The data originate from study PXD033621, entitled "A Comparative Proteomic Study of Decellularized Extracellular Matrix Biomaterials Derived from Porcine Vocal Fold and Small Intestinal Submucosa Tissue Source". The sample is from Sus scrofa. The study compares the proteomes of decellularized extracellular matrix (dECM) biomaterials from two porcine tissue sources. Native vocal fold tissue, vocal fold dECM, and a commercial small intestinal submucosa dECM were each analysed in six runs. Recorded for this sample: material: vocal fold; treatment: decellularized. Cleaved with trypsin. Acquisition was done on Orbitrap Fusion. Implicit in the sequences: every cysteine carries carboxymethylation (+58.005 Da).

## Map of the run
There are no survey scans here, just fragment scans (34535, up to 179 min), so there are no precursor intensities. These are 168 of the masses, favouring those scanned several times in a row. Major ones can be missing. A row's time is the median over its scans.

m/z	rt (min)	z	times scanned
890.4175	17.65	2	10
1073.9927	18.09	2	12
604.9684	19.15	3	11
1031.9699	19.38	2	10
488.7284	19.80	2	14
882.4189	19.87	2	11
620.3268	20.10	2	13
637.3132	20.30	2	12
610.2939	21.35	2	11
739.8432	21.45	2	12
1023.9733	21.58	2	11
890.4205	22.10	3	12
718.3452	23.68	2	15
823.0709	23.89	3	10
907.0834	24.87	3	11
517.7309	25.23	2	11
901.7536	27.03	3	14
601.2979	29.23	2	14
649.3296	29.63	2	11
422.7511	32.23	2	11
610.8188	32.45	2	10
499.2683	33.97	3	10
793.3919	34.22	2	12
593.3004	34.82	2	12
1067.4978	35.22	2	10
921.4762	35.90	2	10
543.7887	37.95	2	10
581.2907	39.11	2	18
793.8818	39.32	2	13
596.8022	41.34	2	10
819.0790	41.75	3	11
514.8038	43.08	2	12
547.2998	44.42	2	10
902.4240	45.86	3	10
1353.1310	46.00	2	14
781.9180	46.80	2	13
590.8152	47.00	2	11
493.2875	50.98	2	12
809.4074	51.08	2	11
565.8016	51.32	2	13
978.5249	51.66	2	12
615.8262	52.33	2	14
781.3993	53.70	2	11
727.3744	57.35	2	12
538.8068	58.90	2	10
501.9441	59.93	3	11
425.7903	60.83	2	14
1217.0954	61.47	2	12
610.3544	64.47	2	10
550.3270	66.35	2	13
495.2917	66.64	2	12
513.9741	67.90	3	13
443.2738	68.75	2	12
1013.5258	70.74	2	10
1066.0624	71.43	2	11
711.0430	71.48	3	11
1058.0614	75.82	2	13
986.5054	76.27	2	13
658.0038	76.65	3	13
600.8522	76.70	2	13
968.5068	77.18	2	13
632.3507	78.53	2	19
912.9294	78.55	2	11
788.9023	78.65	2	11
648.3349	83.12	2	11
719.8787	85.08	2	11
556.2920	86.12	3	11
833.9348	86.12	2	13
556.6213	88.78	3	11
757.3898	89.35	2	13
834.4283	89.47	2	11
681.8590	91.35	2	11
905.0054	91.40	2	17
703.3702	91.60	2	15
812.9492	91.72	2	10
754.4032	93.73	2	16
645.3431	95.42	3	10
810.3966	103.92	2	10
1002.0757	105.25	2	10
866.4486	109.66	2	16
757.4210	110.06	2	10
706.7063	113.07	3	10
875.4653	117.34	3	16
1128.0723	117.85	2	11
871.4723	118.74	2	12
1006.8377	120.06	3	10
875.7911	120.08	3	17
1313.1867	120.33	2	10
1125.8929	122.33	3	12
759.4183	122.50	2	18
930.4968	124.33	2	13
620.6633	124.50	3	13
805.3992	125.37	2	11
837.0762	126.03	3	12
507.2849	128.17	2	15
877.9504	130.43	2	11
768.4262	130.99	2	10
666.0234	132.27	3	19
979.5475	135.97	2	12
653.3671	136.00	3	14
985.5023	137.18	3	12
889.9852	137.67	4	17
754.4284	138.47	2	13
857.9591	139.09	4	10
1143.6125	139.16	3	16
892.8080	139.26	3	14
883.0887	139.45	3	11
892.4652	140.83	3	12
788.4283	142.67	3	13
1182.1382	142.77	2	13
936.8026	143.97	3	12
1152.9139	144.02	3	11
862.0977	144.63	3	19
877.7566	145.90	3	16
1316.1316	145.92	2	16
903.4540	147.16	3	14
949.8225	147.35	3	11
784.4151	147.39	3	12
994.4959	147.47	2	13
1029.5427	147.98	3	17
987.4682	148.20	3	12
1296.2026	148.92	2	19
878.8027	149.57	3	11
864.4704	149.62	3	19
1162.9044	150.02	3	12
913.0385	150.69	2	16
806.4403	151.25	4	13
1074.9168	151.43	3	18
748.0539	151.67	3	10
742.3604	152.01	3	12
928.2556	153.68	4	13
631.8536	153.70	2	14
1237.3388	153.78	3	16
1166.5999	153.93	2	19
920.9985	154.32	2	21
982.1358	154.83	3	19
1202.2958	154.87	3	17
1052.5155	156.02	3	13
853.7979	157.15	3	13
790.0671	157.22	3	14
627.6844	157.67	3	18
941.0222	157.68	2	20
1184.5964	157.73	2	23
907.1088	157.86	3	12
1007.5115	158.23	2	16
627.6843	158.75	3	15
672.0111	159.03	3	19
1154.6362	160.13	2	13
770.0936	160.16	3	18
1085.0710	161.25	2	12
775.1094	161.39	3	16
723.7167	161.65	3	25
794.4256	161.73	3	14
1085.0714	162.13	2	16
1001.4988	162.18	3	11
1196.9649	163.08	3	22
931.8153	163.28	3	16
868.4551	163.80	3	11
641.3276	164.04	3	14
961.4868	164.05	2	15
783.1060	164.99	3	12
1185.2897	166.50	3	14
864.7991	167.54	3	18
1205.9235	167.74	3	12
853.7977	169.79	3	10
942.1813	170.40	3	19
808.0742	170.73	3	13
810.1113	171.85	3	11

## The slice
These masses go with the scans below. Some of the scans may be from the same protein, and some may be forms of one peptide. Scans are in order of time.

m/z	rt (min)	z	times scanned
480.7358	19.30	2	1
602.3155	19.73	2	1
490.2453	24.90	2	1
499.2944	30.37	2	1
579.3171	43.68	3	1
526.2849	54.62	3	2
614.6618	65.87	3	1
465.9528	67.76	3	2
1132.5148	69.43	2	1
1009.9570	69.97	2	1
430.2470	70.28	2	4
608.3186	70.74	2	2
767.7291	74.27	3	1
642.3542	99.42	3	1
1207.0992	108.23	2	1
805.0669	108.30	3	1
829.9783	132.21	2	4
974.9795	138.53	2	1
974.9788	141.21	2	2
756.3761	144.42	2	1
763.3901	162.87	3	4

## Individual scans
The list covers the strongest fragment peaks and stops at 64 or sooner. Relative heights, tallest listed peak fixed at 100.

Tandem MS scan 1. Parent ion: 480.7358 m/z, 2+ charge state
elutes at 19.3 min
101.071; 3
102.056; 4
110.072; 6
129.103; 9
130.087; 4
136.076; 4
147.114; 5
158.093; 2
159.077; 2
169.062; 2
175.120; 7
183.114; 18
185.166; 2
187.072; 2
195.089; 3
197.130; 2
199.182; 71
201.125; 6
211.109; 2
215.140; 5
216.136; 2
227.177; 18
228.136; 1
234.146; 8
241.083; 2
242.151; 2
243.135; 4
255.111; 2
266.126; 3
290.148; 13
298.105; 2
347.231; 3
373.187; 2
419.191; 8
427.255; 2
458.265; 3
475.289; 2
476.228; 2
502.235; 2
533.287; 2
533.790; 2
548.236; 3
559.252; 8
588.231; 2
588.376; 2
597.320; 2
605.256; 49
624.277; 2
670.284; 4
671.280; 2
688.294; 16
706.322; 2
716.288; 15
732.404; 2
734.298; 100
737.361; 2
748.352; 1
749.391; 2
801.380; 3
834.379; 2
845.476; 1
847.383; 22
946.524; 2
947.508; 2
Candidates:
* LLEGEEN(+0.98)R, 99%
From: Glial fibrillary acidic protein (A0A8D0NNR1)
Ions assigned: [(734.298, "y6"), (199.182, "a2"), (605.256, "y5"), (847.383, "y7"), (227.177, "b2"), (716.288, "y6-H2O"), (290.148, "y2"), (419.191, "y3"), (175.120, "y1"), (215.140, "int. LE-CO"), (102.056, "imm E"), (243.135, "int. LE"), (548.236, "y4"), (169.062, "int. EG-H2O"), (159.077, "int. EG-CO"), (187.072, "int. EG"), (158.093, "y1-NH3"), (588.231, "y5-NH3")]

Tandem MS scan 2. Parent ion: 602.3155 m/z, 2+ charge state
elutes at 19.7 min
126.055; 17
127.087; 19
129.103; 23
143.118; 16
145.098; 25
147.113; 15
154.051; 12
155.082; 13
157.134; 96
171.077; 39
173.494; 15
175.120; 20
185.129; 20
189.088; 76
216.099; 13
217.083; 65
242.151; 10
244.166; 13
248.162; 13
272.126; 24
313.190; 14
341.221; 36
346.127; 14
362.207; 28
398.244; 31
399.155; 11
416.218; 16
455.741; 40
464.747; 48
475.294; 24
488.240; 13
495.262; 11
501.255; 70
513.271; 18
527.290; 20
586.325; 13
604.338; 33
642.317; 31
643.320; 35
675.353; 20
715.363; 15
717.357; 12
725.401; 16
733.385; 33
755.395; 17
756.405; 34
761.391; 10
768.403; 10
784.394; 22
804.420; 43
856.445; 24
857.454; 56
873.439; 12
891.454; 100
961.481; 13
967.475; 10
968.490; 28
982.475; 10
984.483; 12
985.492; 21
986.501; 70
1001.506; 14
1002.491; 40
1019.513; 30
Candidates:
* AIQSAEELNTK, 99%
From: Laminin subunit alpha-3 (LAMA3, F1SBB3)
Ions assigned: [(891.454, "y8"), (157.134, "a2"), (501.255, "y9-H2O++"), (804.420, "y7"), (1002.491, "y9-NH3"), (604.338, "y5"), (733.385, "y6"), (1019.513, "y9"), (362.207, "y3"), (475.294, "y4"), (129.103, "y1-H2O"), (185.129, "b2"), (715.363, "y6-H2O"), (147.113, "y1"), (313.190, "b3"), (1001.506, "y9-H2O"), (586.325, "y5-H2O"), (248.162, "y2"), (873.439, "y8-H2O")]
Probably co-isolated: SEETLDEGPPK [z=2] - b2 217.083, y2 244.166, y3 341.221, b3 346.127, y4 398.244, y5 527.290, y6 642.317, y9 985.492

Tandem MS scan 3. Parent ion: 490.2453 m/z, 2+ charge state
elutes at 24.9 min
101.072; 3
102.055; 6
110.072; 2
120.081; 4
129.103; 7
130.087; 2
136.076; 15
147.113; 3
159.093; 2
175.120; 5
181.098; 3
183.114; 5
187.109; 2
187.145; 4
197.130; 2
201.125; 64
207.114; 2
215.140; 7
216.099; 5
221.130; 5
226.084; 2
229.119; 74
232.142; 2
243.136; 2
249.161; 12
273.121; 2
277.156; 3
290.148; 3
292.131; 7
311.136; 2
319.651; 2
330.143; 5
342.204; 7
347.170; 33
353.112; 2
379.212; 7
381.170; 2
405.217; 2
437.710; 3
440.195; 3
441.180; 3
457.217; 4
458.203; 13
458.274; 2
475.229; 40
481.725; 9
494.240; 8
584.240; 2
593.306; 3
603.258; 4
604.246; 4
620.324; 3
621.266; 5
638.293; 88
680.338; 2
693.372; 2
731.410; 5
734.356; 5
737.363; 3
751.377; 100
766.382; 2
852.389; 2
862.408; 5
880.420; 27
Candidates: unassigned

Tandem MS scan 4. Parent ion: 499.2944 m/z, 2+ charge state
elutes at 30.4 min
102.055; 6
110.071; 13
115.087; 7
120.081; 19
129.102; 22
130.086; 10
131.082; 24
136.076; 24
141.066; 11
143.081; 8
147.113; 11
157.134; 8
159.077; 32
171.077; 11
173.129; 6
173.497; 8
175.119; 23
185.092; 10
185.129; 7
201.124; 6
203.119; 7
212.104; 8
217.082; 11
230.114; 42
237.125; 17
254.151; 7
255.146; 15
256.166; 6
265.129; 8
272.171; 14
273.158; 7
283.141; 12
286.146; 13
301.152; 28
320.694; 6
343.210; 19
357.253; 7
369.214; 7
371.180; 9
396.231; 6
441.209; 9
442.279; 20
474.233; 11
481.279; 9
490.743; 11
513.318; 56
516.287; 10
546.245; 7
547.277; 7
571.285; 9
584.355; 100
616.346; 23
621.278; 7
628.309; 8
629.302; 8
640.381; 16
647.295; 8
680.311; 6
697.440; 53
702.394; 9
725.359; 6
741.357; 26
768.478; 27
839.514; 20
Candidates:
* SAAALAAVAPR, 99%
From: Glutathione peroxidase 1 (GPX1, Q8MJ14)
Ions assigned: [(584.355, "y6"), (513.318, "y5"), (697.440, "y7"), (230.114, "b3"), (159.077, "b2"), (301.152, "b4"), (768.478, "y8"), (131.082, "a2"), (175.119, "y1"), (839.514, "y9"), (442.279, "y4"), (343.210, "y3"), (255.146, "y2-NH3"), (272.171, "y2"), (283.141, "b4-H2O"), (141.066, "b2-H2O"), (143.081, "int. AA"), (157.134, "int. AL-CO"), (212.104, "b3-H2O"), (115.087, "int. AA-CO"), (185.129, "int. AL"), (273.158, "a4"), (256.166, "int. AAL"), (396.231, "b5-H2O")]

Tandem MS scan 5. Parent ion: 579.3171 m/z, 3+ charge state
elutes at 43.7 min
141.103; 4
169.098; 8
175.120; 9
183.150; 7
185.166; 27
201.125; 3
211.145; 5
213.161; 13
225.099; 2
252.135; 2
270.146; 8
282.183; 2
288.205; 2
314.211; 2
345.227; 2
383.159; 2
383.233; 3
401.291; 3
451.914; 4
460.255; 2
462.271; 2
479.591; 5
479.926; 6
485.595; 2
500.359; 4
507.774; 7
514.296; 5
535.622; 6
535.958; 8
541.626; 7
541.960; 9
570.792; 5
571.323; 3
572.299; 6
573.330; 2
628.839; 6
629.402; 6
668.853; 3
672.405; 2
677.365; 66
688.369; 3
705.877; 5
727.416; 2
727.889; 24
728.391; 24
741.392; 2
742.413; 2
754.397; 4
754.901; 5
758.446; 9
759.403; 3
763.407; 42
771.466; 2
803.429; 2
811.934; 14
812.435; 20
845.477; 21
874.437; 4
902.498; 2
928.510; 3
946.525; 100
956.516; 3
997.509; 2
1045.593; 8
Candidates:
* LPATPLETGERPLGER, 99%
From: NADH dehydrogenase ubiquinone flavoprotein 3, mitochondrial isoform X1 (A0A480JTE4)
Ions assigned: [(677.365, "y12++"), (763.407, "y14++"), (728.391, "y13++ isotope"), (727.889, "y13++"), (812.435, "y15++ isotope"), (811.934, "y15++"), (541.960, "y15+++ isotope"), (175.120, "y1"), (270.146, "int. PAT"), (183.150, "a2"), (541.626, "y15+++"), (507.774, "y9++"), (572.299, "y10++"), (628.839, "y11++"), (754.901, "y14-NH3++"), (211.145, "b2"), (754.397, "y14-H2O++"), (668.853, "y12-NH3++"), (571.323, "y5"), (383.233, "b4"), (282.183, "b3"), (462.271, "b5-H2O"), (252.135, "int. PAT-H2O"), (803.429, "y15-NH3++"), (485.595, "y13+++"), (997.509, "y9-NH3")]

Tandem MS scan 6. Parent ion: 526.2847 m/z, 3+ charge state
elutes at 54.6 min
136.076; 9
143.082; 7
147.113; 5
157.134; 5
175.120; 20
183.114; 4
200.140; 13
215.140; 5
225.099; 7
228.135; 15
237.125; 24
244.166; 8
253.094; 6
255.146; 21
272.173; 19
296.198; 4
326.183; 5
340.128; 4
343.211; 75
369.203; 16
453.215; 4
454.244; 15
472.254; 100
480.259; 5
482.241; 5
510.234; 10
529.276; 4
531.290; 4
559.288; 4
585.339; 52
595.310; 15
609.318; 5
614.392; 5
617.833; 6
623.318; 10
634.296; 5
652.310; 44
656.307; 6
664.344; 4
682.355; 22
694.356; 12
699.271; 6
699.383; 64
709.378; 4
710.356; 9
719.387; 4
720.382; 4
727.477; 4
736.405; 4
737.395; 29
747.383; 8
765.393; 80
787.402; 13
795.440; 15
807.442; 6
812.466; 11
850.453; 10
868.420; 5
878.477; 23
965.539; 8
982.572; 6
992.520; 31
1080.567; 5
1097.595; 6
Candidates:
* AALSHDGILNLEAPR, 99%
From: Heat shock protein beta-2 (A0A480KM31)
Ions assigned: [(472.254, "y4"), (765.393, "b8"), (343.211, "y3"), (699.383, "y6"), (585.339, "y5"), (652.310, "b7"), (992.520, "b10"), (737.395, "a8"), (878.477, "b9"), (682.355, "y6-NH3"), (255.146, "y2-NH3"), (175.120, "y1"), (272.173, "y2"), (228.135, "int. LN"), (454.244, "y4-H2O"), (795.440, "y7-NH3"), (200.140, "int. LN-CO"), (812.466, "y7"), (965.539, "y9-NH3"), (747.383, "b8-H2O"), (143.082, "b2"), (225.099, "int. SH"), (253.094, "int. HD"), (1097.595, "y10"), (617.833, "b12++"), (982.572, "y9"), (480.259, "b5"), (609.318, "b12-NH3++"), (1080.567, "y10-NH3"), (326.183, "y3-NH3"), (634.296, "b7-H2O"), (709.378, "y13-NH3++"), (340.128, "int. SHD"), (453.215, "int. LSHD")]

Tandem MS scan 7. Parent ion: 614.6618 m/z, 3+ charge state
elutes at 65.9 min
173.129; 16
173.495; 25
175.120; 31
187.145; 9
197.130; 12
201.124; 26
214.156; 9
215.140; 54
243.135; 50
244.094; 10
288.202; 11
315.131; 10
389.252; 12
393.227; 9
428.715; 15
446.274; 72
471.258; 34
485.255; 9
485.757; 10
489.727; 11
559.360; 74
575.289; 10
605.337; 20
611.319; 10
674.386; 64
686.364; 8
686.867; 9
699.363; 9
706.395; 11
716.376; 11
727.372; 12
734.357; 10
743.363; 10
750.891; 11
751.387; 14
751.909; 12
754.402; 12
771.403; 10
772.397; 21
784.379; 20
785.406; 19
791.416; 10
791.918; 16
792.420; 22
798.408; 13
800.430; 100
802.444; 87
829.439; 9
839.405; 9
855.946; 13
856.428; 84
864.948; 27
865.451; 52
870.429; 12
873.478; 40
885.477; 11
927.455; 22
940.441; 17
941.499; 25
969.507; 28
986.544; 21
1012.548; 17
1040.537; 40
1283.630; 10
Candidates:
* LEVERDNLAQDLGTLR, 99%
From: Glial fibrillary acidic protein (A0A8D0NNR1)
Ions assigned: [(800.430, "y14++"), (802.444, "y7"), (856.428, "b7"), (559.360, "y5"), (446.274, "y4"), (674.386, "y6"), (215.140, "a2"), (865.451, "y15++ isotope"), (243.135, "b2"), (873.478, "y8"), (1040.537, "b9"), (175.120, "y1"), (969.507, "b8"), (864.948, "y15++"), (792.420, "y14-NH3++ isotope"), (785.406, "y7-NH3"), (1012.548, "a9"), (791.918, "y14-NH3++"), (428.715, "b7++"), (751.387, "y13++ isotope"), (855.946, "y15-H2O++"), (727.372, "b13++"), (389.252, "y3"), (750.891, "y13++"), (288.202, "y2"), (1283.630, "b11"), (485.757, "b8++ isotope"), (315.131, "int. AQD"), (791.416, "y14-H2O++"), (244.094, "int. QD"), (485.255, "b8++"), (839.405, "b7-NH3"), (686.867, "y12++ isotope"), (686.364, "y12++")]

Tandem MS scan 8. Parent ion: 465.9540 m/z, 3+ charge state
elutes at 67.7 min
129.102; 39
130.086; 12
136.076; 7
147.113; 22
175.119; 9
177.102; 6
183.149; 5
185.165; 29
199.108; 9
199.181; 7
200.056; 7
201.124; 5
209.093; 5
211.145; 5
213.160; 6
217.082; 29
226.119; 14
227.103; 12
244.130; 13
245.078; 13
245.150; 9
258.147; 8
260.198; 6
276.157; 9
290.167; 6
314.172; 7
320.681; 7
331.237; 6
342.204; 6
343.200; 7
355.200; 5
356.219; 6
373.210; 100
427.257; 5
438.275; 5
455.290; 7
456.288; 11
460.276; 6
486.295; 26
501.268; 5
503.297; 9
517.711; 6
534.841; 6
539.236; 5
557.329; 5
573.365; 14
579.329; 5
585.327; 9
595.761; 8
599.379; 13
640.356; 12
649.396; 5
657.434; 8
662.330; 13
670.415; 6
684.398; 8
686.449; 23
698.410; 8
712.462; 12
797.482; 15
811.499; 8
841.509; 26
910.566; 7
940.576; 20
Candidates:
* VLDKVELLLPEK, 99%
From: Mitochondrial pyruvate carrier (MPC2, A0A8D0Z006)
Ions assigned: [(373.210, "y3"), (129.102, "y1-H2O"), (185.165, "a2"), (841.509, "y7"), (486.295, "y4"), (147.113, "y1"), (940.576, "y8"), (797.482, "b7"), (244.130, "int. DK"), (599.379, "y5"), (712.462, "y6"), (227.103, "int. PE"), (130.086, "y1-NH3"), (456.288, "b4"), (276.157, "y2"), (199.108, "int. PE-CO"), (684.398, "b6"), (258.147, "y2-H2O"), (455.290, "int. VELL"), (343.200, "int. DKV"), (910.566, "b8"), (534.841, "y9++"), (356.219, "int. ELL"), (213.160, "b2"), (342.204, "int. VEL"), (460.276, "p-NH3+++"), (183.149, "int. LP-CO"), (209.093, "int. PE-H2O"), (211.145, "int. LP"), (355.200, "y3-H2O"), (438.275, "b4-H2O")]

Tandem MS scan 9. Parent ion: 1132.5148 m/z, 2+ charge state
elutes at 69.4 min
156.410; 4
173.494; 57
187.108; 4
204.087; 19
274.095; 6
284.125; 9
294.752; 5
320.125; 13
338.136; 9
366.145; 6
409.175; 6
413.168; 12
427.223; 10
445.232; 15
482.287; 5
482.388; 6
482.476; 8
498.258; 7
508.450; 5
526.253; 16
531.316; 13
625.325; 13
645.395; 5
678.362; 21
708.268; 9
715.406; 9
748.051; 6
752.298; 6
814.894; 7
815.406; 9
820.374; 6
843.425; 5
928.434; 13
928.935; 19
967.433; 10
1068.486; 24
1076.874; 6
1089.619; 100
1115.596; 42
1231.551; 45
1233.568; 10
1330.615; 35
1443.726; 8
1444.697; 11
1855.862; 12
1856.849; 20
Candidates:
* SSYAPGEEIVYTCQPGYVSR, 90%
From: Beta-2-glycoprotein 1 (APOH, A0A8D1VIU0)
Ions assigned: [(1231.551, "y10"), (1330.615, "y11"), (1068.486, "y9"), (678.362, "y6"), (928.935, "y16++ isotope"), (526.253, "int. PGEEI"), (928.434, "y16++"), (320.125, "b3-H2O"), (625.325, "int. PGEEIV"), (1855.862, "y16"), (413.168, "int. PGEE"), (967.433, "y8"), (284.125, "int. PGE"), (338.136, "b3"), (409.175, "b4")]

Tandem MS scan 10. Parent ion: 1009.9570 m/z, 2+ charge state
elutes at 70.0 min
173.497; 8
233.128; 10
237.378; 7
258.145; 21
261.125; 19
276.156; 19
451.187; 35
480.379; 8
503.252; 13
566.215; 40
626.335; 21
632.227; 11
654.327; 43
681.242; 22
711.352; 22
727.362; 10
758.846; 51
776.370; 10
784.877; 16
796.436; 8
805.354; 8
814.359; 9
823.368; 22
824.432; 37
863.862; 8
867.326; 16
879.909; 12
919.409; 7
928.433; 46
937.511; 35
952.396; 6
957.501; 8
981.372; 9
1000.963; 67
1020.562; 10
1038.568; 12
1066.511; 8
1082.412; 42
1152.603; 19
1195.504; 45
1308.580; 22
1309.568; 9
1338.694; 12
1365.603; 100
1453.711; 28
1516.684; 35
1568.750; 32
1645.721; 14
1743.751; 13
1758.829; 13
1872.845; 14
Candidates: not identified

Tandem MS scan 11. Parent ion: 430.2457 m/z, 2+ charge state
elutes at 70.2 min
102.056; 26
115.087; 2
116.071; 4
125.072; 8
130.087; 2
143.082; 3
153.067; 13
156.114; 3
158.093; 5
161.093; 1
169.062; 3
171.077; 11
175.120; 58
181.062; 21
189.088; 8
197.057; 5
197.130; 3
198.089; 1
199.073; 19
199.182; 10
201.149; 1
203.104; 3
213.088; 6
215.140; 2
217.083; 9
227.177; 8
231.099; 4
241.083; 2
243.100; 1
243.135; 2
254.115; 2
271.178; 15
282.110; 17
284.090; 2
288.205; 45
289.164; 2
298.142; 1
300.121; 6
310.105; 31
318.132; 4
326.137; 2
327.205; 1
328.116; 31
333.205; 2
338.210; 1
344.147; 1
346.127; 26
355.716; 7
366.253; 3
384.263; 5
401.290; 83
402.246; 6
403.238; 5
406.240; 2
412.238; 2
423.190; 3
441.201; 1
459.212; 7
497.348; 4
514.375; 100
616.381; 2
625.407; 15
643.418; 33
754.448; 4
Candidates:
* TDT(+27.99)LLLR, 90%
From: DOP1 leucine zipper like protein B (DOP1B, A0A8D0QMT8)
Ions assigned: [(514.375, "y4"), (401.290, "y3"), (175.120, "y1"), (288.205, "y2"), (643.418, "y5"), (328.116, "b3-H2O"), (346.127, "b3"), (199.073, "b2-H2O"), (625.407, "y5-H2O"), (271.178, "y2-NH3"), (199.182, "int. LL-CO"), (217.083, "b2"), (227.177, "int. LL"), (189.088, "a2"), (459.212, "b4"), (384.263, "y3-NH3"), (158.093, "y1-NH3"), (497.348, "y4-NH3"), (318.132, "a3"), (215.140, "int. T(+27.99)L-CO"), (243.135, "int. T(+27.99)L"), (441.201, "b4-H2O")]

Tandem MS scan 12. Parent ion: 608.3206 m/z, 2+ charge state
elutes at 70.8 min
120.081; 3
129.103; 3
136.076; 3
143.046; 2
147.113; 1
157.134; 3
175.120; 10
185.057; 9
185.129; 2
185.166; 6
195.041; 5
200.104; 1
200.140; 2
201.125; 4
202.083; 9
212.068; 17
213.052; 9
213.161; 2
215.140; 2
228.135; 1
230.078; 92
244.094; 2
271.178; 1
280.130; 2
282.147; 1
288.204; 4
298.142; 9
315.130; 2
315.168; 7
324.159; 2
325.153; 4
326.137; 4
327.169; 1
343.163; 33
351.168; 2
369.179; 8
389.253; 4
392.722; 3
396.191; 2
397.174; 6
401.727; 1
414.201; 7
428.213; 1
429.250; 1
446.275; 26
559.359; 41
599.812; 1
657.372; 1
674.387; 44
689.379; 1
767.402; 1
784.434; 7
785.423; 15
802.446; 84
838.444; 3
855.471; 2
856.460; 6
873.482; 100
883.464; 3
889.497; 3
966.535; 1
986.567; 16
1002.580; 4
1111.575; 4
Against scan 7, the neutral mass is about 626.34 Da lighter. The peaks in common include that scan's y1, y2, y3, y4, y5, y6, y7 and y8. Moved by the same mass: that scan's b8 to 343.163 (b3 here), b9 to 414.201 (b4 here).
Candidates:
* DNLAQDLGTLR, 99%
From: Glial fibrillary acidic protein (A0A8D0NNR1)
Ions assigned: [(873.482, "y8"), (230.078, "b2"), (802.446, "y7"), (674.387, "y6"), (559.359, "y5"), (343.163, "b3"), (446.275, "y4"), (212.068, "b2-H2O"), (986.567, "y9"), (785.423, "y7-NH3"), (175.120, "y1"), (202.083, "a2"), (213.052, "b2-NH3"), (414.201, "b4"), (784.434, "y7-H2O"), (315.168, "a3"), (856.460, "y8-NH3"), (397.174, "b4-NH3"), (326.137, "b3-NH3"), (288.204, "y2"), (389.253, "y3"), (325.153, "b3-H2O"), (392.722, "y7-H2O++"), (157.134, "int. LA-CO"), (855.471, "y8-H2O"), (185.129, "int. LA"), (315.130, "int. AQD"), (200.140, "int. NL-CO"), (244.094, "int. QD"), (215.140, "int. TL"), (396.191, "b4-H2O"), (271.178, "y2-NH3"), (200.104, "int. AQ"), (429.250, "y4-NH3"), (401.727, "y7++"), (228.135, "int. NL"), (599.812, "p-NH3++"), (428.213, "int. LAQD")]

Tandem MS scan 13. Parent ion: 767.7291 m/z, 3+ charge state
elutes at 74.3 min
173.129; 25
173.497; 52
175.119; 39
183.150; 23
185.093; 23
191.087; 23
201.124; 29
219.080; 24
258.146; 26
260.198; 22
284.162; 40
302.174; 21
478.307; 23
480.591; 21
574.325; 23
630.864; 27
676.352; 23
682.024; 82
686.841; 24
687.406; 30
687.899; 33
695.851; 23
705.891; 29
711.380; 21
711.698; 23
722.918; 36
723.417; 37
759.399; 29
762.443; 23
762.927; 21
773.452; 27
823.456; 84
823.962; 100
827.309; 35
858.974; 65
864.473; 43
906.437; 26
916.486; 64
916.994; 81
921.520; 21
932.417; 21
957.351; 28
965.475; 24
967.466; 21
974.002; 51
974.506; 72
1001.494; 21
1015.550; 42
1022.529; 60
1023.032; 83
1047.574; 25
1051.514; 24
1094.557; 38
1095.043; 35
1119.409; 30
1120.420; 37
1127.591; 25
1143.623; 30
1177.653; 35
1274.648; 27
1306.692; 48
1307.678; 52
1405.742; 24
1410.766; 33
Candidates:
* LGSPDDANSALLSLPGYRPTTR, 99%
From: Nuclear mitotic apparatus protein 1 N-terminal hook domain-containing protein (A0A4X1V3L5)
Ions assigned: [(823.962, "y15++ isotope"), (823.456, "y15++"), (1023.032, "y19++ isotope"), (682.024, "y19+++"), (916.994, "y17++ isotope"), (974.506, "y18++ isotope"), (858.974, "y16++"), (916.486, "y17++"), (1022.529, "y19++"), (974.002, "y18++"), (175.119, "y1"), (1094.557, "y21++"), (723.417, "y13++ isotope"), (722.918, "y13++"), (687.406, "y12++"), (630.864, "y11++"), (258.146, "b3")]

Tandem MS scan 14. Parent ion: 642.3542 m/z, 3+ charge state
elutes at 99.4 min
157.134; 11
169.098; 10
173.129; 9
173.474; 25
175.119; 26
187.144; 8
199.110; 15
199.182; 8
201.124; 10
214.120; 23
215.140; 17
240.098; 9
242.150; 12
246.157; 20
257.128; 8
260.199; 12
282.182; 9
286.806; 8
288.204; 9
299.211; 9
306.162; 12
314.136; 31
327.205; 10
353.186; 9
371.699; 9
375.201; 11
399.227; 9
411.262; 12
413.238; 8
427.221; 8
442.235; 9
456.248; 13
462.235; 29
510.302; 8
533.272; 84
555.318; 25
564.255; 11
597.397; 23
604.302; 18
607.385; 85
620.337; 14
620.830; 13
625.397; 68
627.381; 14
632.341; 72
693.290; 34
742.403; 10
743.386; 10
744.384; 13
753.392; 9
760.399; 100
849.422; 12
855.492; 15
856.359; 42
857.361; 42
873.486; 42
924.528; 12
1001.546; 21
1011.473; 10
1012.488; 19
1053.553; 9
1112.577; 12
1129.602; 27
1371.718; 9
Candidates:
* AAALEVLQQQLQVASEAR, 99%
From: Nuclear mitotic apparatus protein 1 N-terminal hook domain-containing protein (A0A4X1V3L5)
Ions assigned: [(760.399, "y7"), (533.272, "y5"), (632.341, "y6"), (873.486, "y8"), (462.235, "y4"), (1129.602, "y10"), (175.119, "y1"), (555.318, "b6"), (214.120, "b3"), (1001.546, "y9"), (246.157, "y2"), (456.248, "b5"), (242.150, "int. LQ"), (924.528, "b9"), (1112.577, "y10-NH3"), (375.201, "y3"), (327.205, "b4"), (299.211, "a4"), (371.699, "y7-H2O++"), (257.128, "int. QQ")]

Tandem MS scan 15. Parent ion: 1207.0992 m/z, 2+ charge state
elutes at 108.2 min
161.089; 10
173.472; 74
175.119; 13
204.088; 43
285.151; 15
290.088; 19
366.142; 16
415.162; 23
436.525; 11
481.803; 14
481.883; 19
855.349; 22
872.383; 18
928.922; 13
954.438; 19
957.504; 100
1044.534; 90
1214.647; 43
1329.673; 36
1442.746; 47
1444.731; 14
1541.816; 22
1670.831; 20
Candidates:
* NANDITNEVLDGLSPIQTDVER, 90%
From: Laminin subunit alpha-3 (LAMA3, F1SBB3)
Ions assigned: [(957.504, "y8"), (1044.534, "y9"), (1442.746, "y13"), (1214.647, "y11"), (1329.673, "y12"), (415.162, "b4"), (1541.816, "y14"), (855.349, "b8-NH3"), (1670.831, "y15"), (872.383, "b8"), (175.119, "y1")]

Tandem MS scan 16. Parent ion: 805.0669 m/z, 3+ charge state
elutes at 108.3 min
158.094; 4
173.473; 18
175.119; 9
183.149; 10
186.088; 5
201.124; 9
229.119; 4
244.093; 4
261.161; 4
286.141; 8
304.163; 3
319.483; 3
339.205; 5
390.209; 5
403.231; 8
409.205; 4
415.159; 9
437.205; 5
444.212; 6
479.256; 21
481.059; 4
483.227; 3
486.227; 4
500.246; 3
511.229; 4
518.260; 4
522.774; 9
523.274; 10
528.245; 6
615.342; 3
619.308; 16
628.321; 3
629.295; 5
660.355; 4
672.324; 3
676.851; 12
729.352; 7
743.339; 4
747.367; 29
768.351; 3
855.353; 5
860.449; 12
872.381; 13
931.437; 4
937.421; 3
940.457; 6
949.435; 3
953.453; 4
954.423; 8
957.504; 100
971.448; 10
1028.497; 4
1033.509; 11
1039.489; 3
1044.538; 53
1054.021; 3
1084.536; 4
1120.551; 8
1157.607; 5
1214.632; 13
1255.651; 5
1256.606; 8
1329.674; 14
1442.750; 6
Same neutral mass as scan 15, in a different charge state and at about the same time. Recurring here: scan 15's b4, b8, y1, y8, y9, y11, y12 and y13.
Candidates:
* NANDITNEVLDGLSPIQTDVER, 99%
From: Laminin subunit alpha-3 (LAMA3, F1SBB3)
Ions assigned: [(957.504, "y8"), (1044.538, "y9"), (747.367, "y6"), (479.256, "y8++"), (619.308, "y5"), (1329.674, "y12"), (872.381, "b8"), (1214.632, "y11"), (860.449, "y7"), (523.274, "y9++ isotope"), (971.448, "b9"), (522.774, "y9++"), (415.159, "b4"), (175.119, "y1"), (201.124, "int. LS"), (286.141, "int. LDG"), (954.423, "b9-NH3"), (403.231, "y3"), (729.352, "y6-H2O"), (528.245, "b5"), (1442.750, "y13"), (444.212, "int. NDIT"), (629.295, "b6"), (1157.607, "y10"), (855.353, "b8-NH3"), (339.205, "int. PIQ"), (186.088, "b2"), (1084.536, "b10"), (743.339, "b7"), (229.119, "int. DI"), (518.260, "y4"), (244.093, "int. NE"), (158.094, "a2"), (500.246, "y4-H2O"), (304.163, "y2")]

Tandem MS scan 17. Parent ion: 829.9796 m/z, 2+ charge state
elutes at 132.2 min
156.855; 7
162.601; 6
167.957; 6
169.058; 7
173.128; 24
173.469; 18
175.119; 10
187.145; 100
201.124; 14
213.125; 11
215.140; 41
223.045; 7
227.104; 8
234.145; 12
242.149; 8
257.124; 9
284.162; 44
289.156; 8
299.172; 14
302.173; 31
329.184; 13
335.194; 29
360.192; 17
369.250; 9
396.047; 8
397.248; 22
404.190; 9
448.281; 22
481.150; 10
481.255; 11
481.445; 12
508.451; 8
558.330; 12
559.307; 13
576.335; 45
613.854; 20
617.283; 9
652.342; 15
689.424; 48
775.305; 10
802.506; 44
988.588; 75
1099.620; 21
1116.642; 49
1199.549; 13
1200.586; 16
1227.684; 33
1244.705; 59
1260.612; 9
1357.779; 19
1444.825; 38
Candidates:
* TISIQQWLIQLTSK, 99%
From: ATP synthase F(0) complex subunit a (MT-ATP6, Q35915)
Ions assigned: [(187.145, "a2"), (988.588, "y8"), (1244.705, "y10"), (1116.642, "y9"), (689.424, "y6"), (576.335, "y5"), (284.162, "b3-H2O"), (802.506, "y7"), (215.140, "b2"), (1444.825, "y12"), (1227.684, "y10-NH3"), (302.173, "b3"), (335.194, "y3"), (173.128, "int. IS-CO"), (397.248, "b4-H2O"), (448.281, "y4"), (1099.620, "y9-NH3"), (613.854, "y10-H2O++"), (1357.779, "y11"), (201.124, "int. IS"), (329.184, "int. SIQ"), (559.307, "y5-NH3"), (234.145, "y2"), (558.330, "y5-H2O"), (257.124, "int. QQ"), (242.149, "int. IQ")]

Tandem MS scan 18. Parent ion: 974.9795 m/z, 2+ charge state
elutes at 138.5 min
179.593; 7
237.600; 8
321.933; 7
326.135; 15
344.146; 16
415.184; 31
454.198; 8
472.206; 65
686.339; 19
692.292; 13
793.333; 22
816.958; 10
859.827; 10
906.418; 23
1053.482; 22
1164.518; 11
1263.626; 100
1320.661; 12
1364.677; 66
Candidates:
* YSSDLIQHYRTHTAEK, 60%
From: Zinc finger protein with KRAB and SCAN domains 5 (ZKSCAN5, A0A8D0NPX1), if the peptide is right
Ions assigned: [(1263.626, "b10"), (1364.677, "b11"), (686.339, "y6")]

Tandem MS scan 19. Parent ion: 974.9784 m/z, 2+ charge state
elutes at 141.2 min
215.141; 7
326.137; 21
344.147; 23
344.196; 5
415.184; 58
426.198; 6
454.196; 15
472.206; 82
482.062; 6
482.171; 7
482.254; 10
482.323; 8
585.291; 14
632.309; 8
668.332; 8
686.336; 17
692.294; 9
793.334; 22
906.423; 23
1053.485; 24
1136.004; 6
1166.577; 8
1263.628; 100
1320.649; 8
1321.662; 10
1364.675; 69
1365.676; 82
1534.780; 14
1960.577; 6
Candidates:
* YSSDLIQHYRTHTAEK, 60%
From: Zinc finger protein with KRAB and SCAN domains 5 (ZKSCAN5, A0A8D0NPX1), if the peptide is right
Ions assigned: [(1263.628, "b10"), (1365.676, "y11-H2O"), (1364.675, "b11"), (686.336, "y6"), (585.291, "y5"), (668.332, "y6-H2O"), (632.309, "b10++")]

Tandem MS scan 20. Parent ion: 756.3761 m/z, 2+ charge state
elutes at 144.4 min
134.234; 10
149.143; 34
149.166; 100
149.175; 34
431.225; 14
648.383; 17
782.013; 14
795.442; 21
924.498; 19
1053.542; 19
Candidates:
* (-17.03)-QLSFEEFSMLVAK, 90%
From: Protein S100-A9 (A0A8D1FV20)
Ions assigned: [(795.442, "y7"), (924.498, "y8"), (1053.542, "y9"), (648.383, "y6")]

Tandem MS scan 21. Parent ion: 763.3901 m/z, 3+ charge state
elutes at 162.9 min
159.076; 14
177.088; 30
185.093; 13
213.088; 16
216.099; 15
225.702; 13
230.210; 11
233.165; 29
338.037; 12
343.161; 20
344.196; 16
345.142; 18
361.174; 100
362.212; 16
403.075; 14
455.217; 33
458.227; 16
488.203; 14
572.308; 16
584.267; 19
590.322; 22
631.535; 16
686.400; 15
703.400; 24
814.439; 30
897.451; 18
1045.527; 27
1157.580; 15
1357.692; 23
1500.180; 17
Candidates:
* FLTIDIEPDIEALLSQEPSSA, 90%
From: Glutathione peroxidase 1 (GPX1, Q8MJ14)
Ions assigned: [(361.174, "y4"), (455.217, "int. DIEP"), (814.439, "b7-H2O"), (177.088, "y2"), (233.165, "a2"), (703.400, "b6"), (1357.692, "b12"), (590.322, "b5"), (343.161, "y4-H2O"), (345.142, "int. SQE"), (458.227, "int. LSQE"), (344.196, "b3-H2O"), (362.212, "b3"), (213.088, "int. PD"), (572.308, "b5-H2O"), (216.099, "int. SQ"), (159.076, "y2-H2O"), (185.093, "int. PS")]

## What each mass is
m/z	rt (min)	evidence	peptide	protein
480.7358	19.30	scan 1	LLEGEEN(+0.98)R	Glial fibrillary acidic protein (A0A8D0NNR1)
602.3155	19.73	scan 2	AIQSAEELNTK	LAMA3
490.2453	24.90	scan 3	unknown	-
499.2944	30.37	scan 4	SAAALAAVAPR	GPX1
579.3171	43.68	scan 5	LPATPLETGERPLGER	NADH dehydrogenase ubiquinone flavoprotein 3, mitochondrial isoform X1 (A0A480JTE4)
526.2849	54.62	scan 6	AALSHDGILNLEAPR	Heat shock protein beta-2 (A0A480KM31)
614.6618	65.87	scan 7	LEVERDNLAQDLGTLR	Glial fibrillary acidic protein (A0A8D0NNR1)
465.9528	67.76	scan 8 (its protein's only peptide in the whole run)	VLDKVELLLPEK	MPC2 (rests on one peptide)
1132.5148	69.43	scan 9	SSYAPGEEIVYTCQPGYVSR	APOH
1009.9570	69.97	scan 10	unknown	-
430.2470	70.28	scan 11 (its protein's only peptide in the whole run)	TDT(+27.99)LLLR	DOP1B (rests on one peptide)
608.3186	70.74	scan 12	DNLAQDLGTLR	Glial fibrillary acidic protein (A0A8D0NNR1)
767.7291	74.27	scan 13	LGSPDDANSALLSLPGYRPTTR	Nuclear mitotic apparatus protein 1 N-terminal hook domain-containing protein (A0A4X1V3L5)
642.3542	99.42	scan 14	AAALEVLQQQLQVASEAR	Nuclear mitotic apparatus protein 1 N-terminal hook domain-containing protein (A0A4X1V3L5)
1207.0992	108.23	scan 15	NANDITNEVLDGLSPIQTDVER	LAMA3
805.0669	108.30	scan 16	NANDITNEVLDGLSPIQTDVER	LAMA3
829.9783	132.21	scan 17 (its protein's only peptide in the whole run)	TISIQQWLIQLTSK	MT-ATP6 (rests on one peptide)
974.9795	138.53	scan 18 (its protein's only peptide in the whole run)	YSSDLIQHYRTHTAEK (uncertain)	ZKSCAN5, if the peptide is right (rests on one peptide)
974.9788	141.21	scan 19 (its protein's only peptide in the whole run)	YSSDLIQHYRTHTAEK (uncertain)	ZKSCAN5, if the peptide is right (rests on one peptide)
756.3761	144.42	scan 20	(-17.03)-QLSFEEFSMLVAK	Protein S100-A9 (A0A8D1FV20)
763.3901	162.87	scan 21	FLTIDIEPDIEALLSQEPSSA	GPX1

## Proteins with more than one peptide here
- Scans 1, 7 and 12: 3 peptides of Glial fibrillary acidic protein (A0A8D0NNR1). These scans cover residues 133-148 and 365-372 of its 480 residues.
- Scans 2, 15 and 16: 2 peptides of Laminin subunit alpha-3 (LAMA3, F1SBB3). These scans cover residues 1937-1947 and 2305-2326 of its 3345 residues.
- Scans 4 and 21: 2 peptides of Glutathione peroxidase 1 (GPX1, Q8MJ14). These scans cover residues 7-17 and 186-206 of its 206 residues.
- Scans 13 and 14: 2 peptides of Nuclear mitotic apparatus protein 1 N-terminal hook domain-containing protein (A0A4X1V3L5). These scans cover residues 599-616 and 1834-1855 of its 2082 residues.